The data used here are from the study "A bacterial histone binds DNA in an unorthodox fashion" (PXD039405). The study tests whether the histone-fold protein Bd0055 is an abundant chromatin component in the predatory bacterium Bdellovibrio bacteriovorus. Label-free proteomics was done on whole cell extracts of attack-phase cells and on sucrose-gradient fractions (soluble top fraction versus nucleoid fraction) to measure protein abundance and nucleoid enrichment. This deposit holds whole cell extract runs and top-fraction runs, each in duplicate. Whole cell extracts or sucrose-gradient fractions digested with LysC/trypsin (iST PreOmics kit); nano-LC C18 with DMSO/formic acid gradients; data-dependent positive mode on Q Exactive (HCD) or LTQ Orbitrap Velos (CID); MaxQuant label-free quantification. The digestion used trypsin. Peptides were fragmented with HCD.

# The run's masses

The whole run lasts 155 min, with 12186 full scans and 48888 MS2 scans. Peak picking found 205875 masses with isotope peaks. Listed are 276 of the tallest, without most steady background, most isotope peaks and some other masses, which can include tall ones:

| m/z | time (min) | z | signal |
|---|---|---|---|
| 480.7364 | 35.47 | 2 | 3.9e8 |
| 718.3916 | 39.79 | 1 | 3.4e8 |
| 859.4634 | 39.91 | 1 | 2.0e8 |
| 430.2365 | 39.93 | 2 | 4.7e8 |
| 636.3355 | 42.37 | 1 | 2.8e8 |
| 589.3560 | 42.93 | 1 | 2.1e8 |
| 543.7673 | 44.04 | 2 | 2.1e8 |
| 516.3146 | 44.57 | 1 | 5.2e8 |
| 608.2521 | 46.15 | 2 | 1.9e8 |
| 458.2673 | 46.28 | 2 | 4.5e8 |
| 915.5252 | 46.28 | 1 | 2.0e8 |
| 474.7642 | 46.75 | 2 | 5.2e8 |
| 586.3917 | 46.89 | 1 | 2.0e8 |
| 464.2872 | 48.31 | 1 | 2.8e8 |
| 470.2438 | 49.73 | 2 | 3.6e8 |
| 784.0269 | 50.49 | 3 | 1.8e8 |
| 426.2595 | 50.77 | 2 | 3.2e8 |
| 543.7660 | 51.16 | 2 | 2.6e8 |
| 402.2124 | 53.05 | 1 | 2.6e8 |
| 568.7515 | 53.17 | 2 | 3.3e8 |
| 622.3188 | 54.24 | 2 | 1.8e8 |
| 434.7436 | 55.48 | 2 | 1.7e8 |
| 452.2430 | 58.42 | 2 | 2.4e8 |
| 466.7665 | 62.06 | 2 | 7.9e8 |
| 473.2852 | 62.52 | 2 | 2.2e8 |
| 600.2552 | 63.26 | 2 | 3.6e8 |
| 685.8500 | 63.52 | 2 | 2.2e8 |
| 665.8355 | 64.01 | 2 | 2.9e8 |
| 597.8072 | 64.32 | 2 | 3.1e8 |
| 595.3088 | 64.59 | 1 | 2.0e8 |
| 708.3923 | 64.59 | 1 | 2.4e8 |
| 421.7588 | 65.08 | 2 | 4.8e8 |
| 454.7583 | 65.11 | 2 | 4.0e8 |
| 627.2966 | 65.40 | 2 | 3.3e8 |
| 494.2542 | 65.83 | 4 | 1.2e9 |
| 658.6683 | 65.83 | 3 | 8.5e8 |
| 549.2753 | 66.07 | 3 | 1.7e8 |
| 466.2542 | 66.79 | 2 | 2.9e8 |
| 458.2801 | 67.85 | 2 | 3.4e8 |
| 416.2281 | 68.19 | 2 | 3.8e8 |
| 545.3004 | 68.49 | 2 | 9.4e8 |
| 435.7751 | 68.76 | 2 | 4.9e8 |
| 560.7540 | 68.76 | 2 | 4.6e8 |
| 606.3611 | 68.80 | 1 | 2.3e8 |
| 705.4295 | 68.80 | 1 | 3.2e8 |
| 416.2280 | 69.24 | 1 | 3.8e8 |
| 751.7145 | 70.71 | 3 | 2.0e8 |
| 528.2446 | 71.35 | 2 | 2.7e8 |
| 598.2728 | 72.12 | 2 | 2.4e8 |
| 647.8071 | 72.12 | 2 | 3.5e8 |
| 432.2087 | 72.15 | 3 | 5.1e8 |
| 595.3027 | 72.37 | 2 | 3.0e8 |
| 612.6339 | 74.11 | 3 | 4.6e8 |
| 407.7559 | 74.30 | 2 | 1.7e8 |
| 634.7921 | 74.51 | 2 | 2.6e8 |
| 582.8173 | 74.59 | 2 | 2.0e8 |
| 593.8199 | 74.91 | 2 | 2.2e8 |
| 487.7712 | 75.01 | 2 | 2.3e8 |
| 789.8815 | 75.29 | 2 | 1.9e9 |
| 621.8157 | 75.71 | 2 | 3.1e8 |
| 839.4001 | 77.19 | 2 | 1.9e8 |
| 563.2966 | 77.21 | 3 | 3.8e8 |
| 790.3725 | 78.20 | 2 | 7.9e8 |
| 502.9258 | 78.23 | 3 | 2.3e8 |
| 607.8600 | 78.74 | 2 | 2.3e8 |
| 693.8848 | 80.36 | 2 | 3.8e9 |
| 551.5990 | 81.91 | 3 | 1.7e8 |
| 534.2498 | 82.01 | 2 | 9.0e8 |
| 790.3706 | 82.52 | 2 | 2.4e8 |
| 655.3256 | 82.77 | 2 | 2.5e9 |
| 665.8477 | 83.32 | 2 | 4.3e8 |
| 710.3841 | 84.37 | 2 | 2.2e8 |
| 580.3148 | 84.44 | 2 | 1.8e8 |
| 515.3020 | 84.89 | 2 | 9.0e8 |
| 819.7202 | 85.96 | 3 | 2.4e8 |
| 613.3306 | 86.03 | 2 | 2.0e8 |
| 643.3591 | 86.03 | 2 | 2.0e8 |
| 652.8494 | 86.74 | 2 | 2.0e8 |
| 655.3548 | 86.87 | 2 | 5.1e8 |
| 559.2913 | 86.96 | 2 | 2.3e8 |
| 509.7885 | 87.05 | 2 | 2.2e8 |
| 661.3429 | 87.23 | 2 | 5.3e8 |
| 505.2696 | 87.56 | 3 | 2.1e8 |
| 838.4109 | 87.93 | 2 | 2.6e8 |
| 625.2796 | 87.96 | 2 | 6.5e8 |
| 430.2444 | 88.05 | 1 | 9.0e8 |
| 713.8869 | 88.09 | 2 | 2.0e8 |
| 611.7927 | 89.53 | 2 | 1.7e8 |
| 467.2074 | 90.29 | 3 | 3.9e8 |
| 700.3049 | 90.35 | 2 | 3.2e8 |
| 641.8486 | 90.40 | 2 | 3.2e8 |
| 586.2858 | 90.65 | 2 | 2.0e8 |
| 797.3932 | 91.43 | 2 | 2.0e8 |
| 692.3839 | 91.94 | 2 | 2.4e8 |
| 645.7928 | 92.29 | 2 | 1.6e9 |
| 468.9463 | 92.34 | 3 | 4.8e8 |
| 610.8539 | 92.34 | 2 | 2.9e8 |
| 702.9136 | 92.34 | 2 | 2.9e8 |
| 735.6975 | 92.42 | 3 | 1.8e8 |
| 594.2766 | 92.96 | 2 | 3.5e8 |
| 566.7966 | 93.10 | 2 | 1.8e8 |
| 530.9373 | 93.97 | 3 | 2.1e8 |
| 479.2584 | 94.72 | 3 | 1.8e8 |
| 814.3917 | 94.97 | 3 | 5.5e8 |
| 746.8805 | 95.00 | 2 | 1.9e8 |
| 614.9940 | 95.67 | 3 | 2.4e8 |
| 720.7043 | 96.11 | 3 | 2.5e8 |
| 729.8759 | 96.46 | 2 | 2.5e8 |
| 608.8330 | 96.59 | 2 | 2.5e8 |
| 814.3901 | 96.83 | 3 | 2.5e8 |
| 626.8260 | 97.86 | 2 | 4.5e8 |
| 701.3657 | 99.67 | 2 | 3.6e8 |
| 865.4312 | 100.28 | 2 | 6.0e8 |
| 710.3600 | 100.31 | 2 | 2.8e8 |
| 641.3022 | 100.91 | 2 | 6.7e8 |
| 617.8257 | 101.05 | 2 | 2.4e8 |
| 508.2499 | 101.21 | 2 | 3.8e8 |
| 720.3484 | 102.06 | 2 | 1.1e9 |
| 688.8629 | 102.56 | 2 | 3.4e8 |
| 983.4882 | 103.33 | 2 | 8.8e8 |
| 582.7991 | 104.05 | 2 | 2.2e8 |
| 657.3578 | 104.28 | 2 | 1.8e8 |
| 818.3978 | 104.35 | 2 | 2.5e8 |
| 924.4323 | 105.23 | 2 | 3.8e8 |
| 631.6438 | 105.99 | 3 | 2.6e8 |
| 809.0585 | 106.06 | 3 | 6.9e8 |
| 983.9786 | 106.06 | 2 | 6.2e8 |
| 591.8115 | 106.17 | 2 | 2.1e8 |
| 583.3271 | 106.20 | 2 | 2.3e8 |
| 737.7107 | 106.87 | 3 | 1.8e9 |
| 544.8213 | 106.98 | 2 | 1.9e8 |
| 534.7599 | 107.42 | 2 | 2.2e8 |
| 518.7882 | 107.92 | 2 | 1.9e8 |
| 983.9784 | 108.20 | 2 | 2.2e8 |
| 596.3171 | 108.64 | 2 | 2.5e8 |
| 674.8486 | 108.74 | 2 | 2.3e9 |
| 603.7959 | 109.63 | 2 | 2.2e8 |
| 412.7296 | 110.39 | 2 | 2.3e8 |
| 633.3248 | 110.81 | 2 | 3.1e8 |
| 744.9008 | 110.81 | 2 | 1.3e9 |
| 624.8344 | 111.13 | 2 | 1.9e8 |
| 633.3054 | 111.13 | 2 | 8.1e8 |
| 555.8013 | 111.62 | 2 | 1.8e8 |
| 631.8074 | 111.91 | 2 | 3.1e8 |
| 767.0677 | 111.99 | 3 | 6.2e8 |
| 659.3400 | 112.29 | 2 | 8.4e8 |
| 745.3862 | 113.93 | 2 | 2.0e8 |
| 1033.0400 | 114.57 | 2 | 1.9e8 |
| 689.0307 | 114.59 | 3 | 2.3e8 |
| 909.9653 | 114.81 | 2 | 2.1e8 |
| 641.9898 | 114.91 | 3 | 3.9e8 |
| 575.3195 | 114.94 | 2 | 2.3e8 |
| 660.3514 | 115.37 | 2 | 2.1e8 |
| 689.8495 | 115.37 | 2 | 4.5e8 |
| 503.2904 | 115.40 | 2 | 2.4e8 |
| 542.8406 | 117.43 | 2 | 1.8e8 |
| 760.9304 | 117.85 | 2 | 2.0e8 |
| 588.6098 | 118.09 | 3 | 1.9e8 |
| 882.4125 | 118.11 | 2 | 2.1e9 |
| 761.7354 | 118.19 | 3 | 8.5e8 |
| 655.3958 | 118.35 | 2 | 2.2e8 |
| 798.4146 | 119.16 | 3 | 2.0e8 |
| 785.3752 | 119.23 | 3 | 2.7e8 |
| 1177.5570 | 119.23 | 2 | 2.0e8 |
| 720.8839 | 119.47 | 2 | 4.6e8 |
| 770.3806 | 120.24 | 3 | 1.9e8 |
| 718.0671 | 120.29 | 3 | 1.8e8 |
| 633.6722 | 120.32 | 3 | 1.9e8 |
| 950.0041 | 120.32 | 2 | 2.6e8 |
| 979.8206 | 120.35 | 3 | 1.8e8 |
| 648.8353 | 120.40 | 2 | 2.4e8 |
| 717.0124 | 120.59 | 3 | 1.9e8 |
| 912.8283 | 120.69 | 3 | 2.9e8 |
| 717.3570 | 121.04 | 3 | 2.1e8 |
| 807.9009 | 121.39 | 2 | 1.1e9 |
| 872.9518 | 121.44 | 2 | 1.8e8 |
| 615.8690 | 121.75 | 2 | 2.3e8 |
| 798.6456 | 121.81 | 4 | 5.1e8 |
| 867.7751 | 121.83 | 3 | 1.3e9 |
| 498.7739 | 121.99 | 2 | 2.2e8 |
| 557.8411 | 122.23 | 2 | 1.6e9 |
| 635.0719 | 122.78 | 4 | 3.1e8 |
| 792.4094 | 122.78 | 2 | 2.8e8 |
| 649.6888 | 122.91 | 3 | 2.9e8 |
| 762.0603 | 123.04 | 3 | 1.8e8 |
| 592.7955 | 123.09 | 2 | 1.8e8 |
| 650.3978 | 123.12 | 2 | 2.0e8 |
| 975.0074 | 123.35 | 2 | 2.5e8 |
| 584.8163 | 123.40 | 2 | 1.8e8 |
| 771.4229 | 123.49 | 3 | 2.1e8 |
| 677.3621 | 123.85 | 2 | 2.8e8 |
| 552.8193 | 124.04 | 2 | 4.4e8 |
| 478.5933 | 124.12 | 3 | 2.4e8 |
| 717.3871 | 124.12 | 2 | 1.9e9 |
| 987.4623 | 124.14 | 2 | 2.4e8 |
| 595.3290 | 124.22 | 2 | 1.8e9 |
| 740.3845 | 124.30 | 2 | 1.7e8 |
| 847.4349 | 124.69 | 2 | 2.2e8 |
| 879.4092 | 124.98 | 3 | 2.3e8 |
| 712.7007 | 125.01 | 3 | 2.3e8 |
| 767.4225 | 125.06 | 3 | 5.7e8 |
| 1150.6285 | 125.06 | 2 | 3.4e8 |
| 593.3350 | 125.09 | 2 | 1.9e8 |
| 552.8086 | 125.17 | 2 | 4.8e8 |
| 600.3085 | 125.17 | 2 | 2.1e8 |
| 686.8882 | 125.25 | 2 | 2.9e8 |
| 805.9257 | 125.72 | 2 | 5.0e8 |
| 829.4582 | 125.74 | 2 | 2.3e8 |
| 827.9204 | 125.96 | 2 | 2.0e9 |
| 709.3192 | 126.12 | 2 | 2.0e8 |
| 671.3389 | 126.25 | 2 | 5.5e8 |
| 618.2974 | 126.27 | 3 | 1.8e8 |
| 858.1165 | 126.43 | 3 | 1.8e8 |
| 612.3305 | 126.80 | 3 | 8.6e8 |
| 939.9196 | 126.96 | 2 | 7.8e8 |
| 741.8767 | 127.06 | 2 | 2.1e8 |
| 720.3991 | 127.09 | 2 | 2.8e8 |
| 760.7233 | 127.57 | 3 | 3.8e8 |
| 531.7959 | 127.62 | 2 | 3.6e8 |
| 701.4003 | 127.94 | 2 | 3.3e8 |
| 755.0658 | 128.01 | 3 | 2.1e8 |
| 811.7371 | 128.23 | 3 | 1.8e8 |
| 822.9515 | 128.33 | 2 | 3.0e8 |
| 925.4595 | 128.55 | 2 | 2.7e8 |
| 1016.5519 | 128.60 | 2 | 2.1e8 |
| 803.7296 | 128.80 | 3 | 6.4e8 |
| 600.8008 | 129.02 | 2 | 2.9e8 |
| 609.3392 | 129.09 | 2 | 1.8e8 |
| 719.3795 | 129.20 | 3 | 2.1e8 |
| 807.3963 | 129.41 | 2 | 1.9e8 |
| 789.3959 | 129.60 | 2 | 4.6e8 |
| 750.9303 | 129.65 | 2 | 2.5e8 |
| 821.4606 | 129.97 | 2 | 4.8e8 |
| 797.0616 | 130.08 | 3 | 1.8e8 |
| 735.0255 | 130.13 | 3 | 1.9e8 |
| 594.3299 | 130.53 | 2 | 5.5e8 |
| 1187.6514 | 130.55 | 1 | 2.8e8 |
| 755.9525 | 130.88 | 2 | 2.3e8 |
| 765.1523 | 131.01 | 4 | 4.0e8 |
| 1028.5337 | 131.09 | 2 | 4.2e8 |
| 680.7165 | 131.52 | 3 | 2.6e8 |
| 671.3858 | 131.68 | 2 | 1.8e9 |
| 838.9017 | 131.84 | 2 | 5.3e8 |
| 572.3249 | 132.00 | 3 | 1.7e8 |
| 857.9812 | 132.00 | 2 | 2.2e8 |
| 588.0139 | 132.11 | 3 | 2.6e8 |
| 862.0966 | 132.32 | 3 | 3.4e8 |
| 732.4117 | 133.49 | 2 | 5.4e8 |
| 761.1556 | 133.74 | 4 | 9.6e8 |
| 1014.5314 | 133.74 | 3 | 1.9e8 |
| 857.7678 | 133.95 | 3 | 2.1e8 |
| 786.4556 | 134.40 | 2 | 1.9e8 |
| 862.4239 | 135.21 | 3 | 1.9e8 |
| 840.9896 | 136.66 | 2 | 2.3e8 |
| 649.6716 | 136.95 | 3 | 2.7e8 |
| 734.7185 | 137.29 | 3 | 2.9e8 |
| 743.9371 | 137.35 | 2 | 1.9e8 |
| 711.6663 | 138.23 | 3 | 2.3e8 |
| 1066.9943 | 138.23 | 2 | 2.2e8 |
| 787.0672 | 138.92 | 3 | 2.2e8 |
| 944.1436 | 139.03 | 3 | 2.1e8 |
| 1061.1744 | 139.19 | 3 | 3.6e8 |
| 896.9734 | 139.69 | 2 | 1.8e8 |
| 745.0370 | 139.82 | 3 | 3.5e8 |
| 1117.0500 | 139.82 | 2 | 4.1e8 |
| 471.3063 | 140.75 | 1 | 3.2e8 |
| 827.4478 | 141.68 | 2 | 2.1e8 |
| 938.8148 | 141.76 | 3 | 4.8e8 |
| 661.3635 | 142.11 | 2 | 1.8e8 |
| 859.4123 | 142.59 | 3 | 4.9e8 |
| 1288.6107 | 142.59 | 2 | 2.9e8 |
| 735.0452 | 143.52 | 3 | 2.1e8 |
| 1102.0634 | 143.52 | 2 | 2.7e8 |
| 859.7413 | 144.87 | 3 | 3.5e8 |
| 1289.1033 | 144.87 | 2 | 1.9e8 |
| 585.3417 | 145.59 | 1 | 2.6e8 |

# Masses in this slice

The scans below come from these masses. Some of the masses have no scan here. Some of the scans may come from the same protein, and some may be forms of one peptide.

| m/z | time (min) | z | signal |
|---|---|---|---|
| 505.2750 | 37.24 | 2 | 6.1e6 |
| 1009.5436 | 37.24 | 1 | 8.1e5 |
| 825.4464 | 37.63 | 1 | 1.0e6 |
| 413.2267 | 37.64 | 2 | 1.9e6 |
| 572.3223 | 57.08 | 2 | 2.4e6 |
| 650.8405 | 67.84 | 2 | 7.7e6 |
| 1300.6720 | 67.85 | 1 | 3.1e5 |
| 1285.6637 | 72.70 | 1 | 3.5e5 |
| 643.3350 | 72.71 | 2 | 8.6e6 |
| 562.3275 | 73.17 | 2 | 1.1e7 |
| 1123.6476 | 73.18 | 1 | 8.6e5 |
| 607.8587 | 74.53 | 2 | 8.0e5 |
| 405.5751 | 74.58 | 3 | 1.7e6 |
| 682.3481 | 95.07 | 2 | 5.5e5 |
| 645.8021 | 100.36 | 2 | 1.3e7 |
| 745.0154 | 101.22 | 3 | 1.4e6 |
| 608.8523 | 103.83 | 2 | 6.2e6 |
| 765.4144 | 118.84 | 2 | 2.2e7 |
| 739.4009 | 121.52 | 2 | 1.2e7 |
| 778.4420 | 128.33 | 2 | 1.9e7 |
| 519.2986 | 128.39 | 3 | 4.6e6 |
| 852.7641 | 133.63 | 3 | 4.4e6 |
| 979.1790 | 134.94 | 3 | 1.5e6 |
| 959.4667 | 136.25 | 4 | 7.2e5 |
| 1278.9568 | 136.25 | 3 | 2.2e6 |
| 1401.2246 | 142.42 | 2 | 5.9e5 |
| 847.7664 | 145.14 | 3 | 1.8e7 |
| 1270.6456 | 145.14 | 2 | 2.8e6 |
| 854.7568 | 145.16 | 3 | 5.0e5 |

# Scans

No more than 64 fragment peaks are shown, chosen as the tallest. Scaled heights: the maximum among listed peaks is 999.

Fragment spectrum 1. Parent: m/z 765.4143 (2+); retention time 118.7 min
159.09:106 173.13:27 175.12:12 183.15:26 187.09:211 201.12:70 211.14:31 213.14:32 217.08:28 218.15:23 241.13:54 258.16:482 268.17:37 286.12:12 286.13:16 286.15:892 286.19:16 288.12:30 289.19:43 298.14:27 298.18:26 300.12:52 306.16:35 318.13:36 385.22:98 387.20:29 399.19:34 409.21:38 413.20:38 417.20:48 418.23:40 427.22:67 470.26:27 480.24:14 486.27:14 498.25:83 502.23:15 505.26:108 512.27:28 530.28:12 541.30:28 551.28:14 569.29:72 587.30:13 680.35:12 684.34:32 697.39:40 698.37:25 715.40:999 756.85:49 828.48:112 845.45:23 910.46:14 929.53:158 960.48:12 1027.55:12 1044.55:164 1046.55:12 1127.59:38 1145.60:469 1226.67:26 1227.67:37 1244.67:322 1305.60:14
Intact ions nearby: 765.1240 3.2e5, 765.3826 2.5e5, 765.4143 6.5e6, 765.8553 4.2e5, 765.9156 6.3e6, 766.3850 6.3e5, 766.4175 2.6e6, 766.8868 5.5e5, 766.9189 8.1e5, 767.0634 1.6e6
Explained peaks: imm W (159.09); IP-CO internal (183.15); y2-NH3 (201.12); IP internal (211.14); TD internal (217.08); y2 (218.15); a2 (258.16); b2 (286.15); SEA internal (288.12); y3 (289.19); PLS internal (298.18); TDT-H2O internal (300.12); TDT internal (318.13); b3 (385.22); WVT internal (387.20); y4 (418.23); DTIP internal (427.22); b4 (486.27); PLSEA internal (498.25); WVTD internal (502.23); y5 (505.26); PLSEAA internal (569.29); b6-H2O (684.34); y7-H2O (697.39); y7-NH3 (698.37); y7 (715.40); y8 (828.48); y9 (929.53); y10 (1044.55); y11-H2O (1127.59); y11 (1145.60); y12-H2O (1226.67); y12-H2O isotope (1227.67); y12 (1244.67)
Assignment: VWVTDTIPLSEAAK [very strong, 99%]

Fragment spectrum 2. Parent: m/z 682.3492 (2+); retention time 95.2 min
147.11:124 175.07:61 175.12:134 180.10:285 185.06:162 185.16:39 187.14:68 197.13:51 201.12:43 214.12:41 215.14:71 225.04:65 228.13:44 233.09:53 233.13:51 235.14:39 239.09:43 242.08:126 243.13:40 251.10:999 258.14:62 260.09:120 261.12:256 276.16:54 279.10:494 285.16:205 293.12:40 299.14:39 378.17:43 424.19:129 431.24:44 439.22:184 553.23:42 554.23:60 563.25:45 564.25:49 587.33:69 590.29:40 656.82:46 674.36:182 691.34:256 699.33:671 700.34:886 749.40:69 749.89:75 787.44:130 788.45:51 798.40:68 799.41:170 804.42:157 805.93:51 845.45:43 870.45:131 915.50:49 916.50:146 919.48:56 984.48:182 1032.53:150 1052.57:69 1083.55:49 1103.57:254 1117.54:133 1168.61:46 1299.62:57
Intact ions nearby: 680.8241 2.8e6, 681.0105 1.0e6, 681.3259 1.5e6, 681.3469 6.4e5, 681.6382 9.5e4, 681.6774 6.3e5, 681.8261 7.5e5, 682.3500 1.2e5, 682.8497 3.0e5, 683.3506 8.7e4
Explained peaks: y1 (175.12); b2-CH4SO (197.13); a2 (233.13); b2 (261.12); y6 (590.29); y7 (691.34); y8 (804.42); y10 (1032.53); y11 (1103.57)
Assignment: LM(ox)ADLITTAGADR [weak, 45%] / LM(ox)ADLLTTAGADR [weak, 45%]
I/L variants: identical fragment masses.
Further peaks fit a co-eluting peptide: DYVNAVPYYEK/2 at m/z 680.82, with y1 (147.11); y2 (276.16); b2 (279.10); b3 (378.17); y3 (439.22); b5 (563.25); y5 (699.33); y6 (798.40)

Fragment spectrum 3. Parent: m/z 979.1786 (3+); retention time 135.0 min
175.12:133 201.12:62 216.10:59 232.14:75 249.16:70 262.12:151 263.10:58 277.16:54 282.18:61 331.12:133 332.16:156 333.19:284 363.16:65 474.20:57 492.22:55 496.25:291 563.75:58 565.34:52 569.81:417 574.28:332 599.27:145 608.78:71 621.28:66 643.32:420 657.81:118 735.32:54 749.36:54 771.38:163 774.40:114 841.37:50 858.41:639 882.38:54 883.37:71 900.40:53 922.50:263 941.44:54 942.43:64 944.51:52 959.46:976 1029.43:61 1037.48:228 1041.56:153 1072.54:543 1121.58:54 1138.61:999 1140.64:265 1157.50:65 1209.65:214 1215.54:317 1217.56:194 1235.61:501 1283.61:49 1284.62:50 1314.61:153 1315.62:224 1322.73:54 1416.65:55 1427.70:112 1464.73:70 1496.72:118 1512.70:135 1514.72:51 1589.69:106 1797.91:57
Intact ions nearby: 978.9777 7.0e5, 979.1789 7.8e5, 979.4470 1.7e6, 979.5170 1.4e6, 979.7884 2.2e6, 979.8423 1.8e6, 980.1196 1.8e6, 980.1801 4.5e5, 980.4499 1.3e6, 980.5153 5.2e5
Explained peaks: GSA internal (216.10); b2 (263.10); IAP internal (282.18); ESN internal (331.12); b8-NH3^2 (492.22); b10-H2O^2 (563.75); PPGISL internal (565.34); y11^2 (569.81); y5 (574.28); b11-H2O^2 (599.27); b12^2 (657.81); b14-NH3^2 (749.36); y7 (774.40); y9 (944.51); y10 (1041.56); y11-NH3 (1121.58); y11 (1138.61); y12 (1209.65); b11 (1215.54); b12 (1314.61); y13 (1322.73); b13 (1427.70); b14-H2O (1496.72); b14 (1514.72); b17 (1797.91)
Assignment: DFLPHFNEGSAVISVIAPPGISLPESNK [strong, 90%]
Further peaks fit a co-eluting peptide: FNTEFGGFEGATSGADLYLTSQFYTGR/3 at m/z 979.45, with y1 (175.12); y2 (232.14); b2 (262.12); y3 (333.19); b3 (363.16); y4 (496.25); y5 (643.32); y6 (771.38); y7 (858.41); y8 (959.46); b9 (1029.43); y9 (1072.54); y10 (1235.61)

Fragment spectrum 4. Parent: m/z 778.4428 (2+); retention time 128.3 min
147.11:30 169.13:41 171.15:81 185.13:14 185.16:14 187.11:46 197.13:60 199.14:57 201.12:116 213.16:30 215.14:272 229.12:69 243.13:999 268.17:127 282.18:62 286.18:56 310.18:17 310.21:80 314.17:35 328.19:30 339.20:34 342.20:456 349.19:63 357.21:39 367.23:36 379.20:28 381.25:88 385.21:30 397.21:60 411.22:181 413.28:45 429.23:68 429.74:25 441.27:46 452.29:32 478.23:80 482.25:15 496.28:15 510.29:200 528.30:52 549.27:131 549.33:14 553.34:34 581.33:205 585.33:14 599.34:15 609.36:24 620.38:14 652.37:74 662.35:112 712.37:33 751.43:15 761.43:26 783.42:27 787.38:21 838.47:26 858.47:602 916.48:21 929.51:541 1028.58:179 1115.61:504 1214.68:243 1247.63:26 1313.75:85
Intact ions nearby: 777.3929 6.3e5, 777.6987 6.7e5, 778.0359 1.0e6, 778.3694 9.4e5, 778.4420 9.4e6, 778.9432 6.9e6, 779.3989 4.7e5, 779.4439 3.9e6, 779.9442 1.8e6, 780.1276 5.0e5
Explained peaks: y1 (147.11); PV-CO internal (169.13); VV-CO internal (171.15); LA internal (185.13); VL-CO internal (185.16); VS internal (187.11); PV internal (197.13); VV internal (199.14); EV-CO internal (201.12); VL internal (213.16); a2 (215.14); EV internal (229.12); b2 (243.13); VAP internal (268.17); VVS internal (286.18); EVV-H2O internal (310.18); PVL internal (310.21); LAE internal (314.17); EVV internal (328.19); b3 (342.20); y3 (349.19); VSVA internal (357.21); VAPV internal (367.23); APVL internal (381.25); LAEA internal (385.21); y8^2 (429.74); b4 (441.27); y4 (478.23); b5-H2O (510.29); b5 (528.30); y5 (549.27); PVLAEA internal (581.33); b6-H2O (609.36); y6 (662.35); y7 (761.43); y8 (858.47); y9 (929.51); y10 (1028.58); y11 (1115.61); y12 (1214.68); y13 (1313.75)
Assignment: IEVVSVAPVLAEAMK [very strong, 99%]

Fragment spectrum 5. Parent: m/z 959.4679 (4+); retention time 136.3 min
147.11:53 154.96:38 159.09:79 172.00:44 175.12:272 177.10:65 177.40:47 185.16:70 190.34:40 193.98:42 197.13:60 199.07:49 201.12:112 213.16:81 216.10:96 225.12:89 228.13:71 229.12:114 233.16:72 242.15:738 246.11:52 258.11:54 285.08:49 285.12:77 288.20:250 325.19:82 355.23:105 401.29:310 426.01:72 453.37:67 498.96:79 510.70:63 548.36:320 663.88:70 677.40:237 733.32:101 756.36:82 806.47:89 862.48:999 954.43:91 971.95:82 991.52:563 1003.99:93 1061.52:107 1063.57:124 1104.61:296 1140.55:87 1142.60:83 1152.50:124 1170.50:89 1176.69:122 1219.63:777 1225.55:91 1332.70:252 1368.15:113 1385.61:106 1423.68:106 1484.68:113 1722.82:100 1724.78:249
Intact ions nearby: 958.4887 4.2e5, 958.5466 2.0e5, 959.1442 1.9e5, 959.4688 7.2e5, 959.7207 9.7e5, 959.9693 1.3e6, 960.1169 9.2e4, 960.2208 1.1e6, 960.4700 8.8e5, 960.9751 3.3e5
Explained peaks: y1 (175.12); LS internal (201.12); SQ internal (216.10); b2-NH3 (225.12); NL internal (228.13); EV internal (229.12); b2 (242.15); STG internal (246.11); QE internal (258.11); y2 (288.20); b3 (355.23); y3 (401.29); y4 (548.36); y5 (677.40); y7 (862.48); y8 (991.52); y18-NH3^2 (1003.99); y9 (1104.61); y10 (1219.63); y11 (1332.70); b12 (1423.68); b15 (1724.78)
Assignment: LQLTMDEVEHNLSDVSQNSTGGFIDLEGQEFLIR [strong, 90%]

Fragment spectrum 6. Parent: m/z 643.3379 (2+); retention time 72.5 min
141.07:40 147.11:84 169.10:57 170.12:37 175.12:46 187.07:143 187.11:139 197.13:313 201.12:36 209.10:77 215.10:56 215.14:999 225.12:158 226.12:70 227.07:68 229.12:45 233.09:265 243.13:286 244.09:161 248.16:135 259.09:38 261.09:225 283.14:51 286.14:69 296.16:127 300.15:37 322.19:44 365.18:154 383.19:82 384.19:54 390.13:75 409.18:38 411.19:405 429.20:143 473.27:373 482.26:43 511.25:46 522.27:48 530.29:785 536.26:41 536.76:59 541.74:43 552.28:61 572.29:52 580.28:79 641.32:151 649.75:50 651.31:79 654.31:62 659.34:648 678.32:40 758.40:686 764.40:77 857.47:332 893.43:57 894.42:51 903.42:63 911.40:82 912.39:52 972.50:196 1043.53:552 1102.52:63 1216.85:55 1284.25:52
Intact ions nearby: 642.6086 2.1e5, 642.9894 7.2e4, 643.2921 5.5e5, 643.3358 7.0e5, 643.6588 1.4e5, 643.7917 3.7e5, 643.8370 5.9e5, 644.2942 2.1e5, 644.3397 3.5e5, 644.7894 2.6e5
Explained peaks: y1 (147.11); AD internal (187.07); DV-CO internal (187.11); VE-CO internal (201.12); DV internal (215.10); a2 (215.14); b2-H2O (225.12); PQ internal (226.12); VE internal (229.12); b2 (243.13); y2 (248.16); GPQ internal (283.14); ADV internal (286.14); b3-H2O (296.16); IAD internal (300.15); VEGP internal (383.19); GPQT internal (384.19); b4-H2O (411.19); b4 (429.20); y4 (473.27); y10^2 (522.27); y5 (530.29); y6-H2O (641.32); y6 (659.34); y7 (758.40); y8 (857.47); y9 (972.50); y10 (1043.53)
Assignment: EIADVVEGPQTK [very strong, 99%]

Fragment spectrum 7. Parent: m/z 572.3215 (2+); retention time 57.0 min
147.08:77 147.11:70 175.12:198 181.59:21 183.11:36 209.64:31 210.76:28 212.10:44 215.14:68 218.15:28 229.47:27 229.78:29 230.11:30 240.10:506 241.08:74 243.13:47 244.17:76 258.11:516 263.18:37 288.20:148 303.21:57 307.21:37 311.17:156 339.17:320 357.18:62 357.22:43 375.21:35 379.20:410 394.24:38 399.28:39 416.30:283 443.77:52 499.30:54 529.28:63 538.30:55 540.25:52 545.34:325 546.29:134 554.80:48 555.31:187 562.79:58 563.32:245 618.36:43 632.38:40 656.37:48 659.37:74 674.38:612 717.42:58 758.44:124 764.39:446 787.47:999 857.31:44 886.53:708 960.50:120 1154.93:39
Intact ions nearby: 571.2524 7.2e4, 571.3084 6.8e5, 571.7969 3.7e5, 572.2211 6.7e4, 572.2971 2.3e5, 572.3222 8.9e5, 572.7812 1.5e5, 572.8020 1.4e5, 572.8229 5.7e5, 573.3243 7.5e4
Explained peaks: y1 (147.11); LE-CO internal (215.14); a2 (230.11); b2-H2O (240.10); b2-NH3 (241.08); LE internal (243.13); b2 (258.11); y2 (303.21); b3-H2O (339.17); b3 (357.18); y6^2 (394.24); y3-NH3 (399.28); y3 (416.30); y7^2 (443.77); y8-NH3^2 (499.30); y4 (545.34); precursor-H2O^2 (563.32); y5-H2O (656.37); y5 (674.38); y6 (787.47); y7 (886.53)
Assignment: EQVLEEIRK [very strong, 99%]

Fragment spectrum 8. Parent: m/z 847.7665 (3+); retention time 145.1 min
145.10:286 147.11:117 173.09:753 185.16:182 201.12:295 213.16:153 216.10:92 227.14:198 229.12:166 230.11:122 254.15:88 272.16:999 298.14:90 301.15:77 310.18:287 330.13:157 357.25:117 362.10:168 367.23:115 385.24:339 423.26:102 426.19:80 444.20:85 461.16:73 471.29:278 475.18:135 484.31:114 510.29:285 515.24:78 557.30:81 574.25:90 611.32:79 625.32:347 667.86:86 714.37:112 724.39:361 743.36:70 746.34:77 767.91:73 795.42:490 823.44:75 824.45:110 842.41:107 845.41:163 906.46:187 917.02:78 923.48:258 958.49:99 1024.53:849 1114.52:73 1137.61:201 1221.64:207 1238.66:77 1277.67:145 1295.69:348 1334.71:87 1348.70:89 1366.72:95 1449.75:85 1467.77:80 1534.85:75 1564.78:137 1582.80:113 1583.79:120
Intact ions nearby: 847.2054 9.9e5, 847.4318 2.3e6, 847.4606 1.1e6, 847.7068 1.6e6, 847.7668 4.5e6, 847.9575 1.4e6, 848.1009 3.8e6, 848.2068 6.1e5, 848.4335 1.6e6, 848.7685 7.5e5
Explained peaks: a2 (145.10); y1 (147.11); b2 (173.09); VI-CO internal (185.16); SL internal (201.12); VI internal (213.16); ID internal (229.12); TQ internal (230.11); b3-H2O (254.15); b3 (272.16); TQA internal (301.15); y2 (310.18); VDD internal (330.13); a4 (357.25); DDM internal (362.10); b4-H2O (367.23); b4 (385.24); y3 (423.26); DDMI internal (475.18); b5 (484.31); y4 (510.29); y11-NH3^2 (611.32); y5 (625.32); b7 (714.37); y6 (724.39); y7 (795.42); b8 (845.41); y8-NH3 (906.46); y8 (923.48); b9 (958.49); y9 (1024.53); y10 (1137.61); y11-NH3 (1221.64); y11 (1238.66); y12-H2O (1277.67); y12 (1295.69); y13-H2O (1348.70); y13 (1366.72); y14-H2O (1449.75); y14 (1467.77); y15-H2O (1564.78); y15 (1582.80); y15 isotope (1583.79)
Assignment: TAVIVDDMIDTAGTLTQAVDSLYK selected as M+1 [very strong, 99%]

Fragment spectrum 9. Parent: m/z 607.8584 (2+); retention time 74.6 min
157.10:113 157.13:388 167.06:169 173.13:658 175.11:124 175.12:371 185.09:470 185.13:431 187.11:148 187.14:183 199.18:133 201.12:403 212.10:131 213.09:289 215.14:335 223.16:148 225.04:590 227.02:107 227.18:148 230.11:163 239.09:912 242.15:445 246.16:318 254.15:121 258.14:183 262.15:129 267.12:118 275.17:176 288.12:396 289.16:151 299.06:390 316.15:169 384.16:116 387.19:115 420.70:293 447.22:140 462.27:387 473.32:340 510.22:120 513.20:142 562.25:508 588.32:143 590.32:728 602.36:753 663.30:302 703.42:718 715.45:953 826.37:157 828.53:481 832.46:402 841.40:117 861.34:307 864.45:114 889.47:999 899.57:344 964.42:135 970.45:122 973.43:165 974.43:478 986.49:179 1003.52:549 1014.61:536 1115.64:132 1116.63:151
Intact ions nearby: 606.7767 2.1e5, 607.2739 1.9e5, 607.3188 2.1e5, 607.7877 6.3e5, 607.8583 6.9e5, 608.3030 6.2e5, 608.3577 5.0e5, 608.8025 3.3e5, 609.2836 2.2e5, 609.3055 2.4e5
Explained peaks: a2 (173.13); b2 (201.12); b3 (316.15); b4 (387.19); y5 (602.36); y6 (715.45); y7 (828.53); y8 (899.57); y9 (1014.61)
Assignment: SLDAIIADIRK [very strong, 99%]

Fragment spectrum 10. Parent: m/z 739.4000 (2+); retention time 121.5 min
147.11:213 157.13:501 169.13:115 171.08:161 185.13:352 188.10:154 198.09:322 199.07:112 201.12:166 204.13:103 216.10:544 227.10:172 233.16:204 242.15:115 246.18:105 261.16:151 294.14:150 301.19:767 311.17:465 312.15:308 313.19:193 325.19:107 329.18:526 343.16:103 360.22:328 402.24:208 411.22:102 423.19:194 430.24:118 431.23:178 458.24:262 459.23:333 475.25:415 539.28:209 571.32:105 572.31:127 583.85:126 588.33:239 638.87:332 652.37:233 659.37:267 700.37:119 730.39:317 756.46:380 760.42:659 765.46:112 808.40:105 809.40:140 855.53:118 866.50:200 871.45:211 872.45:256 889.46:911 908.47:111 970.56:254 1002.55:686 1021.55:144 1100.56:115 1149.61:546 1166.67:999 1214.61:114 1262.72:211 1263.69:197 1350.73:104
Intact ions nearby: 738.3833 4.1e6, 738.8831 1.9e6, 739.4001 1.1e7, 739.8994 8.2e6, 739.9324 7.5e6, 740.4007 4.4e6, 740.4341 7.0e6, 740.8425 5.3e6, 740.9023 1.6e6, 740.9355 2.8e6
Explained peaks: y1 (147.11); a2 (188.10); b2-H2O (198.09); b2-NH3 (199.07); SL internal (201.12); b2 (216.10); LF-CO internal (233.16); y2 (246.18); LF internal (261.16); a3 (301.19); b3-H2O (311.17); b3-NH3 (312.15); b3 (329.18); IDN internal (343.16); y3 (360.22); b4-H2O (458.24); b4-NH3 (459.23); y4 (475.25); b5-H2O (571.32); y5 (588.33); y6 (659.37); b6-H2O (700.37); precursor-H2O^2 (730.39); y7 (760.42); y8-H2O (871.45); b8-H2O (872.45); y8 (889.46); y9 (1002.55); b10-H2O (1100.56); y10 (1149.61); b11-H2O (1214.61)
Assignment: QSLFIETAIDNVK [very strong, 99%]
Further peaks fit a co-eluting peptide: AIQPVDVGAILTPGK/2 at m/z 739.93, with b2 (185.13); y2 (204.13); b3 (313.19); y4 (402.24); y8 (756.46); y9 (855.53); y10 (970.56); y12 (1166.67)

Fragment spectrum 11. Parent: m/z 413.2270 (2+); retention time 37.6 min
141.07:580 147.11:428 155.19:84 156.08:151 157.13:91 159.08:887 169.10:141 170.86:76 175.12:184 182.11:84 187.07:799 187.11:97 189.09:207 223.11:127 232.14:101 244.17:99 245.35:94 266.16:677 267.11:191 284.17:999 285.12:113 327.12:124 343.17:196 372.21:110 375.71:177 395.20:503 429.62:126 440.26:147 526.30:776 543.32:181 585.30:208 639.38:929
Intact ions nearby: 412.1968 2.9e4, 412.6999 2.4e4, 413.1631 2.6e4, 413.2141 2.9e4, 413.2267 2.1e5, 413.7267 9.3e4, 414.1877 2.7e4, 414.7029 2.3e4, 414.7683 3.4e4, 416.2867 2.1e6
Explained peaks: y1 (147.11); a2 (159.08); b2 (187.07); y2-H2O (266.16); EH internal (267.11); y2 (284.17); y6-H2O^2 (375.71); y3-H2O (395.20); y4 (526.30); y5 (639.38)
Assignment: GELLEHK [strong, 90%]

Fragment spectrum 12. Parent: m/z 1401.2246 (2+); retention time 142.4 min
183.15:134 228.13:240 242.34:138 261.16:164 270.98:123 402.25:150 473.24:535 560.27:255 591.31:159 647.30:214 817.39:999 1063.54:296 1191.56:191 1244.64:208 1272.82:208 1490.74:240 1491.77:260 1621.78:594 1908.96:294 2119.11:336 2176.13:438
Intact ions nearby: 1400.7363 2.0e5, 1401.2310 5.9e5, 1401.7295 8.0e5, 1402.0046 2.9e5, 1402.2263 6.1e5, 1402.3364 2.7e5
Explained peaks: b2 (228.13); y2 (261.16); y4 (473.24); y5 (560.27); y6 (647.30); y8 (817.39); y10 (1063.54); y14 (1490.74); y15 (1621.78); y18 (1908.96); y20 (2119.11); y21 (2176.13)
Assignment: NISPTLGPISSIMGEIQFVGLSSPDNK [strong, 90%]

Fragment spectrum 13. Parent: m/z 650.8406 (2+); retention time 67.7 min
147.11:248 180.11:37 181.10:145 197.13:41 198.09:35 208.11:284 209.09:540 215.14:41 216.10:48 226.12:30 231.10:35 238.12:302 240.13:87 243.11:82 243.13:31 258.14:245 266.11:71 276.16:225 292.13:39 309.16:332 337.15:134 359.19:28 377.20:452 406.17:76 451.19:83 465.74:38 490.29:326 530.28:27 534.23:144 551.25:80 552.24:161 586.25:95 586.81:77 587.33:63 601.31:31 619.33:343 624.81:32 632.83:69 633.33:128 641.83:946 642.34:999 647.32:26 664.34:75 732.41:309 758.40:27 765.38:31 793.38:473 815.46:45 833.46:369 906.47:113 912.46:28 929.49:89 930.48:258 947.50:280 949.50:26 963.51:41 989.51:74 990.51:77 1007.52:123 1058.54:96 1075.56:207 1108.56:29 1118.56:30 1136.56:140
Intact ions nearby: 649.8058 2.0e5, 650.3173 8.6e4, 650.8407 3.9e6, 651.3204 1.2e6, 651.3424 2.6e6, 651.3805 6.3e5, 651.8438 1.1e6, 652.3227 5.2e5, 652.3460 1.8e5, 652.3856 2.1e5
Explained peaks: y1 (147.11); TL-H2O internal (197.13); NT-H2O internal (198.09); b2-H2O (208.11); b2-NH3 (209.09); TL internal (215.14); NT internal (216.10); b2 (226.12); TE internal (231.10); GAN internal (243.11); LE internal (243.13); y2-H2O (258.14); b3-NH3 (266.11); y2 (276.16); b4-NH3 (337.15); y3-H2O (359.19); y3 (377.20); b5-NH3 (451.19); y8-NH3^2 (465.74); y4 (490.29); b6-H2O (551.25); b6-NH3 (552.24); y11^2 (586.81); y5-H2O (601.31); y5 (619.33); precursor-H2O^2 (641.83); precursor-H2O^2 isotope (642.34); b7-H2O (664.34); y6 (732.41); b8-H2O (793.38); y7-H2O (815.46); y7 (833.46); b9-H2O (906.47); y8-H2O (929.49); y8-NH3 (930.48); y8 (947.50); b10-H2O (1007.52); y10-NH3 (1058.54); y10 (1075.56); b11-H2O (1136.56)
Assignment: QPGANTLELTEK [very strong, 99%]

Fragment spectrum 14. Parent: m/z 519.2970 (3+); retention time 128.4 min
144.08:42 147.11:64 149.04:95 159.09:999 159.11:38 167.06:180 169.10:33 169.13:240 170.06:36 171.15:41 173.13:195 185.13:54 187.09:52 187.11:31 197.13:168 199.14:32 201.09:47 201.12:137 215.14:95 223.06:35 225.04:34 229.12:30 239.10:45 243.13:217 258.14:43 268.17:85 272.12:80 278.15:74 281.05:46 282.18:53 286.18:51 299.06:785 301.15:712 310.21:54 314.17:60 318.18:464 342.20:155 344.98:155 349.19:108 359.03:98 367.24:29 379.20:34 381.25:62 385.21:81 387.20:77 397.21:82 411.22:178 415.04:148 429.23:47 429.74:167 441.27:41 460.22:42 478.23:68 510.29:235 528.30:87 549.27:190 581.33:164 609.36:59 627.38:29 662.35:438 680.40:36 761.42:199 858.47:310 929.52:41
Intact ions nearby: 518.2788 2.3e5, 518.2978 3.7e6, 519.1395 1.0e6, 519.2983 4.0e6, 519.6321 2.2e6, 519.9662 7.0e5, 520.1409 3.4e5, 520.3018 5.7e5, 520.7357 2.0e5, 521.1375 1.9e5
Same neutral mass as scan 4, in a different charge state and at about the same time. Shared peaks include scan 4's y3, y4, y5, y6, y7, y8, y8^2 and y9.
Explained peaks: y1 (147.11); a2 (215.14); b2 (243.13); SVA internal (258.14); VAP internal (268.17); AEA internal (272.12); y2 (278.15); VVS internal (286.18); PVL internal (310.21); LAE internal (314.17); b3 (342.20); y3 (349.19); VAPV internal (367.24); APVL internal (381.25); LAEA internal (385.21); y8^2 (429.74); b4 (441.27); y4-H2O (460.22); y4 (478.23); b5-H2O (510.29); b5 (528.30); y5 (549.27); PVLAEA internal (581.33); b6-H2O (609.36); b6 (627.38); y6 (662.35); b7-H2O (680.40); y7 (761.42); y8 (858.47); y9 (929.52)
Assignment: IEVVSVAPVLAEAMK [very strong, 99%]

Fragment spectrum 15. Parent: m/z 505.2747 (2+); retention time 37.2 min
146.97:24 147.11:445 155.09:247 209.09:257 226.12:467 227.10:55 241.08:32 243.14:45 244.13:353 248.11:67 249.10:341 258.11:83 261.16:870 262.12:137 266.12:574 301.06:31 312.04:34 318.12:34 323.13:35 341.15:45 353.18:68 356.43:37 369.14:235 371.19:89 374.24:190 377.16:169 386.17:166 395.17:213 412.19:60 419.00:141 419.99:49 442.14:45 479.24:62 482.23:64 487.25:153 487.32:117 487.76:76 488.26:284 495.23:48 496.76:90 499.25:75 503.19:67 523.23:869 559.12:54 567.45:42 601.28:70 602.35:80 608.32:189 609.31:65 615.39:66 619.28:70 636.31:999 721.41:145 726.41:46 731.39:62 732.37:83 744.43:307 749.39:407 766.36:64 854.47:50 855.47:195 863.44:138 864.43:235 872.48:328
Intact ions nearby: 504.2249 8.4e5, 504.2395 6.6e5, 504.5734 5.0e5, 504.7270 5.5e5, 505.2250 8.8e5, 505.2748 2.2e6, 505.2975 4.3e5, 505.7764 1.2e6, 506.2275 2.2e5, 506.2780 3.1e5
Explained peaks: y1 (147.11); y2-H2O (243.14); y2-NH3 (244.13); b2-H2O (248.11); b2-NH3 (249.10); QE internal (258.11); y2 (261.16); b4^2 (262.12); b2 (266.12); EQL-H2O internal (353.18); EQL internal (371.19); y3 (374.24); b3-H2O (377.16); QEQ internal (386.17); b3 (395.17); y4 (487.32); a4 (495.23); precursor-NH3^2 (496.76); QEQL internal (499.25); b4 (523.23); a5 (608.32); y5 (615.39); b5-NH3 (619.28); b5 (636.31); y6-H2O (726.41); b6-H2O (731.39); b6-NH3 (732.37); y6 (744.43); b6 (749.39); y7-H2O (854.47); y7-NH3 (855.47); b7 (863.44); y7 (872.48)
Assignment: HQEQLLNK [very strong, 99%]

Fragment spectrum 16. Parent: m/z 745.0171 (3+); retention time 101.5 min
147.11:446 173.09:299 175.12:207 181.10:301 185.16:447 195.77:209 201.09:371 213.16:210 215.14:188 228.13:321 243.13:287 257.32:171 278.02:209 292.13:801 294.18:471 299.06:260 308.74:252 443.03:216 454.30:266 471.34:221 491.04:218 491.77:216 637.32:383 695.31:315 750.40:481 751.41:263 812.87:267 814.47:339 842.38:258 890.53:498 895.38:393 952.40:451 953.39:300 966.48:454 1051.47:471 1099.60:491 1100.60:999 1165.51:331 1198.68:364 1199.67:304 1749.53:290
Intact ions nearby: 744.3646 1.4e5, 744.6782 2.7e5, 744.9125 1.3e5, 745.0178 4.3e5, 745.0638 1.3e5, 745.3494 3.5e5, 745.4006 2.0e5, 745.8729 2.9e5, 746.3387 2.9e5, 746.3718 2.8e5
Explained peaks: y1 (147.11); a2 (173.09); b2 (201.09); y2 (294.18); y5 (637.32); b6 (695.31); y6 (750.40); b8 (895.38); b9 (952.40); y8 (966.48); b10 (1051.47); b11 (1165.51)
Assignment: AELDEHAEGVNTSEIEVDFK selected as M+1 [very strong, 99%]

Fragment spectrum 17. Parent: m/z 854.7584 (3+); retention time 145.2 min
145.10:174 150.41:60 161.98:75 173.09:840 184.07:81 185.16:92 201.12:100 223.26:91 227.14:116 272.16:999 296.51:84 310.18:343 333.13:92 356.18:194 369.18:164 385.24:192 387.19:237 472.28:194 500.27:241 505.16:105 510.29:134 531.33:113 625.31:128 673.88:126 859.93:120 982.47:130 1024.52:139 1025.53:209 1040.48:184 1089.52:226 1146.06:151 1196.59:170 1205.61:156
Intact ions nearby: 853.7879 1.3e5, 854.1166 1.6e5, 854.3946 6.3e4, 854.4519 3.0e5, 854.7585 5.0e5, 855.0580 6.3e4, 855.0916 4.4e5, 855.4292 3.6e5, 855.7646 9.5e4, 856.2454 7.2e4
Explained peaks: a2 (145.10); b2 (173.09); SL internal (201.12); b3 (272.16); y2 (310.18); b4 (385.24); y4 (510.29); y5 (625.31); y18^2 (982.47); y9 (1024.52); y20^2 (1089.52); y21^2 (1146.06)
Assignment: TAVIVDDMIDTAGTLTQAVDSLYK, carrying a sodium ion in place of a proton (+21.982 Da) at an undetermined site [weak, 40%] / another sequence or form [weak, 60%]

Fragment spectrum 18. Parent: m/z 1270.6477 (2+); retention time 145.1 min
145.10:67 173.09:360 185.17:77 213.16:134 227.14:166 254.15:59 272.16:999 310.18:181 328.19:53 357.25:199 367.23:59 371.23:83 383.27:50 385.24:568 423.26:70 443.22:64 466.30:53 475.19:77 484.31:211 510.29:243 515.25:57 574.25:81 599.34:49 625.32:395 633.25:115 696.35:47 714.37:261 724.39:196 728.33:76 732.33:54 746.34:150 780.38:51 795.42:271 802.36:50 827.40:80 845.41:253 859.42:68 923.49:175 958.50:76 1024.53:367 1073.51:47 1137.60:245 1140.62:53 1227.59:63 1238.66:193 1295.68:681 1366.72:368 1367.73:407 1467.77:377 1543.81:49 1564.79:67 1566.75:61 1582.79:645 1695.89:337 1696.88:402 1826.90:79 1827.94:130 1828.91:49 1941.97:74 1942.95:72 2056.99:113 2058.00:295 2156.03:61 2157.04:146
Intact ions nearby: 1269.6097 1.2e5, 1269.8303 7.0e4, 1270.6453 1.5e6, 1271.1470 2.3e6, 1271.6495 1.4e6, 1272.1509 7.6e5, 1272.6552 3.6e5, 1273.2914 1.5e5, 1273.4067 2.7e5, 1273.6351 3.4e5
Explained peaks: a2 (145.10); b2 (173.09); VI-CO internal (185.17); VI internal (213.16); b3-H2O (254.15); b3 (272.16); y2 (310.18); IVD internal (328.19); a4 (357.25); b4-H2O (367.23); AVIV internal (383.27); b4 (385.24); y3 (423.26); IVDD internal (443.22); b5-H2O (466.30); DDMI internal (475.19); b5 (484.31); y4 (510.29); b6 (599.34); y5 (625.32); b7-H2O (696.35); b7 (714.37); y6 (724.39); y7 (795.42); b8-H2O (827.40); b8 (845.41); y8 (923.49); b9 (958.50); y9 (1024.53); b10 (1073.51); y10 (1137.60); b12-H2O (1227.59); y11 (1238.66); y12 (1295.68); y13 (1366.72); y13 isotope (1367.73); y14 (1467.77); y15-H2O (1564.79); y15 (1582.79); y16 (1695.89); y17 (1826.90); y18 (1941.97); y19 (2056.99); y20 (2156.03); y20 isotope (2157.04)
Assignment: TAVIVDDMIDTAGTLTQAVDSLYK [very strong, 99%]

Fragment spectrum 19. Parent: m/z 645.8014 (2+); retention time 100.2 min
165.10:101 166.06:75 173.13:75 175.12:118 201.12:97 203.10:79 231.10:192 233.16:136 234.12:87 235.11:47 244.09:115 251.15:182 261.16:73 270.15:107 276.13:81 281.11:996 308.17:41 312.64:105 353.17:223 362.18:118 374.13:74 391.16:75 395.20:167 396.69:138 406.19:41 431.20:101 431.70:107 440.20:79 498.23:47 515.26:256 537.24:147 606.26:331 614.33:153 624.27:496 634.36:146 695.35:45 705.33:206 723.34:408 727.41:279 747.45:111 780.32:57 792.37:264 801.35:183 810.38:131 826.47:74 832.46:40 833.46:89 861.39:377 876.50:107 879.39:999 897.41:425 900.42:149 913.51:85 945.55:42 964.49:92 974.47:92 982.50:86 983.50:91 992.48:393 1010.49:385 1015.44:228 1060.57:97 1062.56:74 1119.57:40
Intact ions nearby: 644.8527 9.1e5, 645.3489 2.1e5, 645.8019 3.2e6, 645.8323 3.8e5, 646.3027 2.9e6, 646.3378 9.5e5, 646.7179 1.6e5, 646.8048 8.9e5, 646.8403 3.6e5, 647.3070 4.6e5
Explained peaks: SL-CO internal (173.13); SL internal (201.12); LF-CO internal (233.16); b2 (251.15); LF internal (261.16); y2 (281.11); b3 (308.17); b6^2 (312.64); b7-H2O^2 (353.17); b7^2 (362.18); b8-H2O^2 (396.69); b9-H2O^2 (440.20); b5 (537.24); b6-H2O (606.26); b6 (624.27); a7 (695.35); b7-H2O (705.33); b7 (723.34); b8-H2O (792.37); b8 (810.38); b9-H2O (879.39); b9 (897.41); a10 (982.50); a10 isotope (983.50); b10-H2O (992.48); b10 (1010.49)
Assignment: IHGNDSVSSLFD [very strong, 99%]

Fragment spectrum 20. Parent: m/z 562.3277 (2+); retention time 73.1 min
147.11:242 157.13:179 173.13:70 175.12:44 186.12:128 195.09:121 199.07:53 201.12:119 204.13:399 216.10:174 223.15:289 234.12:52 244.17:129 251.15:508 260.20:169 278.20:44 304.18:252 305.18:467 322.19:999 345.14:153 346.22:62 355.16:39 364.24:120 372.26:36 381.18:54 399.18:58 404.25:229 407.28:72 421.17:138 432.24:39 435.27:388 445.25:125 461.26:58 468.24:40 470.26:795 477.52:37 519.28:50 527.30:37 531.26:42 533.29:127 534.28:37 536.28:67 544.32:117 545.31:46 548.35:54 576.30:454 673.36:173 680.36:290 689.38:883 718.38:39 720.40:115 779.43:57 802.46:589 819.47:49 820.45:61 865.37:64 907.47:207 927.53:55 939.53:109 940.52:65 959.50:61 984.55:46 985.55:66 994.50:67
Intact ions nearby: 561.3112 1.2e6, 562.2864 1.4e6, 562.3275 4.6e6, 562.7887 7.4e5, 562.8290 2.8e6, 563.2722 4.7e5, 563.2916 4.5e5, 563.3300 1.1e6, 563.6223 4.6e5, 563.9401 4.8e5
Explained peaks: y1 (147.11); a2 (157.13); VT-CO internal (173.13); y2-H2O (186.12); VT internal (201.12); y2 (204.13); LH-CO internal (223.15); LH internal (251.15); b3-H2O (304.18); y3 (305.18); b3 (322.19); LHL internal (364.24); y4 (404.25); a4 (407.28); b4 (435.27); y9-H2O^2 (461.26); y9^2 (470.26); y5 (519.28); b5 (548.35); y6 (576.30); y7 (689.38); b7 (720.40); y8 (802.46); b8 (819.47); y9 (939.53)
Assignment: ALHLIGDVTGK [very strong, 99%]

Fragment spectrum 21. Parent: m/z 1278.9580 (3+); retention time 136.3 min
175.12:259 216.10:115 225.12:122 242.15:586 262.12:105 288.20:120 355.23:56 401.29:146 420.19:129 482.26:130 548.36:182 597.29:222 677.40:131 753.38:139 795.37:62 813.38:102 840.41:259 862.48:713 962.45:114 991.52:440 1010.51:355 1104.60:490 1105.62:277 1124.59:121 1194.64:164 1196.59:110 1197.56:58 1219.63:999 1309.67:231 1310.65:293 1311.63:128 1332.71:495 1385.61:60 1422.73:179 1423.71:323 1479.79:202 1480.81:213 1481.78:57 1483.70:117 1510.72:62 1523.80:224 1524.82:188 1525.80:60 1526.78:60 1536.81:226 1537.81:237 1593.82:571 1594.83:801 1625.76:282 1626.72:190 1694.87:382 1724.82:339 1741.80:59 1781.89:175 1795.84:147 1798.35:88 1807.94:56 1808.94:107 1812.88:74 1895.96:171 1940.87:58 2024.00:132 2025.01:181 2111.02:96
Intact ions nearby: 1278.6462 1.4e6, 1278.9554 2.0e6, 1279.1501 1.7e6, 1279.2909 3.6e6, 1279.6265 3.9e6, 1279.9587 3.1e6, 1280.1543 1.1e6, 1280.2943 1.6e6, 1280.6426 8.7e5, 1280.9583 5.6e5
The same neutral mass as scan 5, at another charge and at about the same time. The peaks in common include that scan's y3, y4, y5, y7, y8, y9, y10 and y11.
Explained peaks: y1 (175.12); SQ internal (216.10); b2-NH3 (225.12); b2 (242.15); GGF internal (262.12); y2 (288.20); b3 (355.23); y3 (401.29); y4 (548.36); y5 (677.40); b14^2 (813.38); y7 (862.48); y8 (991.52); y9 (1104.60); y10 (1219.63); y24-NH3^2 (1311.63); y11 (1332.71); y12 (1479.79); b13 (1510.72); y13 (1536.81); y13 isotope (1537.81); y14 (1593.82); y14 isotope (1594.83); b14 (1625.76); y15 (1694.87); b15 (1724.82); y16 (1781.89); y17 (1895.96); y18 (2024.00); y18 isotope (2025.01); y19 (2111.02)
Assignment: LQLTMDEVEHNLSDVSQNSTGGFIDLEGQEFLIR [very strong, 99%]

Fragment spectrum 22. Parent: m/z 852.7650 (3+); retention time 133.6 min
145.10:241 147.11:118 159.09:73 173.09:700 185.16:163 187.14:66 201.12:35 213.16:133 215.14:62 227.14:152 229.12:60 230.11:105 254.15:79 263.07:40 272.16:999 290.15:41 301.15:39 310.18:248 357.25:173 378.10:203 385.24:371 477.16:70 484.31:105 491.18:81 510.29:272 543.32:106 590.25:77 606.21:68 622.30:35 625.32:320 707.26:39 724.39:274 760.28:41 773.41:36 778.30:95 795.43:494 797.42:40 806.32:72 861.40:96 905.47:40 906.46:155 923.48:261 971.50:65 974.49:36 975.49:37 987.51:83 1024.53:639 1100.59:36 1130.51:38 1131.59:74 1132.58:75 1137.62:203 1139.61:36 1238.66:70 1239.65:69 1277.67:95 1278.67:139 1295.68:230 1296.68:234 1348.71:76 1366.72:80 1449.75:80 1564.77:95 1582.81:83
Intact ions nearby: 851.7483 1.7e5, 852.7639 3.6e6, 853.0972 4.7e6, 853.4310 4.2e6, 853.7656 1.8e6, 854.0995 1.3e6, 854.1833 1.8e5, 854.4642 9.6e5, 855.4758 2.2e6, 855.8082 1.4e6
Relative to scan 18, this peptide measures about 15.99 Da heavier. The peaks in common include scan 18's y6, y7, y8, y9, y10, y11, y12 and y13. Shifted by that mass: that scan's b8 to 861.40, b9 to 974.49.
Explained peaks: a2 (145.10); y1 (147.11); b2 (173.09); VI-CO internal (185.16); TL-CO internal (187.14); SL internal (201.12); VI internal (213.16); TL internal (215.14); ID internal (229.12); TQ internal (230.11); b3-H2O (254.15); DM(ox) internal (263.07); b3 (272.16); TQA internal (301.15); y2 (310.18); a4 (357.25); DDM(ox) internal (378.10); b4 (385.24); VDDM(ox) internal (477.16); b5 (484.31); DDM(ox)I internal (491.18); y4 (510.29); y5 (625.32); y6 (724.39); y7 (795.43); b8 (861.40); y8-H2O (905.47); y8-NH3 (906.46); y8 (923.48); b9 (974.49); b9 isotope (975.49); y9 (1024.53); y10 (1137.62); y11 (1238.66); y12-H2O (1277.67); y12-H2O isotope (1278.67); y12 (1295.68); y12 isotope (1296.68); y13-H2O (1348.71); y13 (1366.72); y14-H2O (1449.75); y15-H2O (1564.77)
Assignment: TAVIVDDM(ox)IDTAGTLTQAVDSLYK [very strong, 99%]

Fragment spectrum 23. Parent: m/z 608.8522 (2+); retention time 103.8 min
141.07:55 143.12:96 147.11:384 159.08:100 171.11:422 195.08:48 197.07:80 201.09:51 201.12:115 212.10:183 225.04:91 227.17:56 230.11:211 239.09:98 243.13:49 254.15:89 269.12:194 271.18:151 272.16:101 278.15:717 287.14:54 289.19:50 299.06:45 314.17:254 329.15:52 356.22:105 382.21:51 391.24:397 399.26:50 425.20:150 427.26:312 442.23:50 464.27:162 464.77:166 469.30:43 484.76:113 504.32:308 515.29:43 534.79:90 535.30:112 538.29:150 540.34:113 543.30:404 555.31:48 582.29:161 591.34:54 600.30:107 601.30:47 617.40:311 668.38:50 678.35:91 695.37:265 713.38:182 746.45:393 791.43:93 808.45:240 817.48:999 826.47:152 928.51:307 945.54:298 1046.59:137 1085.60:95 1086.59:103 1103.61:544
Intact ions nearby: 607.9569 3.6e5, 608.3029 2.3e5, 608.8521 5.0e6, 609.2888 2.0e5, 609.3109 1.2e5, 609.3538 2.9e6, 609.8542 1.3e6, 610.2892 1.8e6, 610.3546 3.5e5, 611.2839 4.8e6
Explained peaks: GT-H2O internal (141.07); a2 (143.12); y1 (147.11); GT internal (159.08); b2 (171.11); AE internal (201.09); TQ-H2O internal (212.10); LL internal (227.17); TQ internal (230.11); EL internal (243.13); b3-H2O (254.15); GTQ-H2O internal (269.12); b3 (272.16); y2 (278.15); GTQ internal (287.14); AEL internal (314.17); QAE internal (329.15); ELL internal (356.22); b4-H2O (382.21); y3 (391.24); AELL internal (427.26); QAEL internal (442.23); y8-H2O^2 (464.27); y8-H2O^2 isotope (464.77); ELLI internal (469.30); y4 (504.32); y9-NH3^2 (515.29); y10-H2O^2 (543.30); b6-H2O (582.29); b6 (600.30); y5 (617.40); b7-H2O (695.37); b7 (713.38); y6 (746.45); b8-H2O (808.45); y7 (817.48); b8 (826.47); y8-NH3 (928.51); y8 (945.54); y9 (1046.59); y10-H2O (1085.60); y10-NH3 (1086.59); y10 (1103.61)
Assignment: IGTQAELLIMK [very strong, 99%]

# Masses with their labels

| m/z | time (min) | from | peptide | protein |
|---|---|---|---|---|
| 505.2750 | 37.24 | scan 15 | HQEQLLNK | Cation efflux system protein, AcrB/AcrD/AcrF family protein (Q6ML00) |
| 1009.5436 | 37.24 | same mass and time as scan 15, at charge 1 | HQEQLLNK | Cation efflux system protein, AcrB/AcrD/AcrF family protein (Q6ML00) |
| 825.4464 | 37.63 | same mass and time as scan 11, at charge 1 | GELLEHK | Cation efflux system protein, AcrB/AcrD/AcrF family protein (Q6ML00) |
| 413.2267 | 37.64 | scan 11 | GELLEHK | Cation efflux system protein, AcrB/AcrD/AcrF family protein (Q6ML00) |
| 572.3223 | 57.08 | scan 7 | EQVLEEIRK | Cation efflux system protein, AcrB/AcrD/AcrF family protein (Q6ML00) |
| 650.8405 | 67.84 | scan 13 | QPGANTLELTEK | Cation efflux system protein, AcrB/AcrD/AcrF family protein (Q6ML00) |
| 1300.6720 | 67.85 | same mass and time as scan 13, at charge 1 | QPGANTLELTEK | Cation efflux system protein, AcrB/AcrD/AcrF family protein (Q6ML00) |
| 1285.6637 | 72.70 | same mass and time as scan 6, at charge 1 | EIADVVEGPQTK | Cation efflux system protein, AcrB/AcrD/AcrF family protein (Q6ML00) |
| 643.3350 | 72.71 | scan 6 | EIADVVEGPQTK | Cation efflux system protein, AcrB/AcrD/AcrF family protein (Q6ML00) |
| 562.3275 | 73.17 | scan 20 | ALHLIGDVTGK | prs |
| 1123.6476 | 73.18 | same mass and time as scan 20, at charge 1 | ALHLIGDVTGK | prs |
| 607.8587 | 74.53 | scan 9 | SLDAIIADIRK | a variant or close relative of Cation efflux system protein, AcrB/AcrD/AcrF family protein (Q6ML00) |
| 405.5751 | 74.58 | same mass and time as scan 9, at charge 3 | SLDAIIADIRK | a variant or close relative of Cation efflux system protein, AcrB/AcrD/AcrF family protein (Q6ML00) |
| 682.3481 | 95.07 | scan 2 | LM(ox)ADLITTAGADR (I or L uncertain) | prs |
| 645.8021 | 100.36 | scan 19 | IHGNDSVSSLFD | prs |
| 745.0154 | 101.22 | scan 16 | AELDEHAEGVNTSEIEVDFK selected as M+1 | Cation efflux system protein, AcrB/AcrD/AcrF family protein (Q6ML00) |
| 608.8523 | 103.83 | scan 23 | IGTQAELLIMK | Cation efflux system protein, AcrB/AcrD/AcrF family protein (Q6ML00) |
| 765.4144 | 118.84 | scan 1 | VWVTDTIPLSEAAK | prs |
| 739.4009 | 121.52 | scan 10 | QSLFIETAIDNVK | Cation efflux system protein, AcrB/AcrD/AcrF family protein (Q6ML00) |
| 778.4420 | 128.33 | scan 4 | IEVVSVAPVLAEAMK | prs |
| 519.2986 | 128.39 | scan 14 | IEVVSVAPVLAEAMK | prs |
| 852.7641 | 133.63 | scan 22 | TAVIVDDM(ox)IDTAGTLTQAVDSLYK | prs |
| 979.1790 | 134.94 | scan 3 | DFLPHFNEGSAVISVIAPPGISLPESNK | Cation efflux system protein, AcrB/AcrD/AcrF family protein (Q6ML00) |
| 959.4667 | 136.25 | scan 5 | LQLTMDEVEHNLSDVSQNSTGGFIDLEGQEFLIR | Cation efflux system protein, AcrB/AcrD/AcrF family protein (Q6ML00) |
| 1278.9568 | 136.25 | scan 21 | LQLTMDEVEHNLSDVSQNSTGGFIDLEGQEFLIR | Cation efflux system protein, AcrB/AcrD/AcrF family protein (Q6ML00) |
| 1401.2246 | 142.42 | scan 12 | NISPTLGPISSIMGEIQFVGLSSPDNK | Cation efflux system protein, AcrB/AcrD/AcrF family protein (Q6ML00) |
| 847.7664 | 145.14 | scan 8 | TAVIVDDMIDTAGTLTQAVDSLYK selected as M+1 | prs |
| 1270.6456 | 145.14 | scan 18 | TAVIVDDMIDTAGTLTQAVDSLYK | prs |
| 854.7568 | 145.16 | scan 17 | TAVIVDDMIDTAGTLTQAVDSLYK plus a sodium ion in place of a proton (+21.982 Da), site not determined (only a guess) | prs, if the peptide is right |

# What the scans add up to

- Scans 1, 2, 4, 8, 14, 18, 19, 20 and 22: 6 peptides of Ribose-phosphate pyrophosphokinase (prs, Q6MJR5). These scans cover residues 112-124, 205-239, 270-283, 288-302 and 304-315 of its 315 residues. Scan 17 may belong here too.
- Scans 3, 5, 6, 7, 9, 10, 11, 12, 13, 15, 16, 21 and 23: 12 peptides of Cation efflux system protein, AcrB/AcrD/AcrF family protein (Bd2226, Q6ML00) or of its close relatives.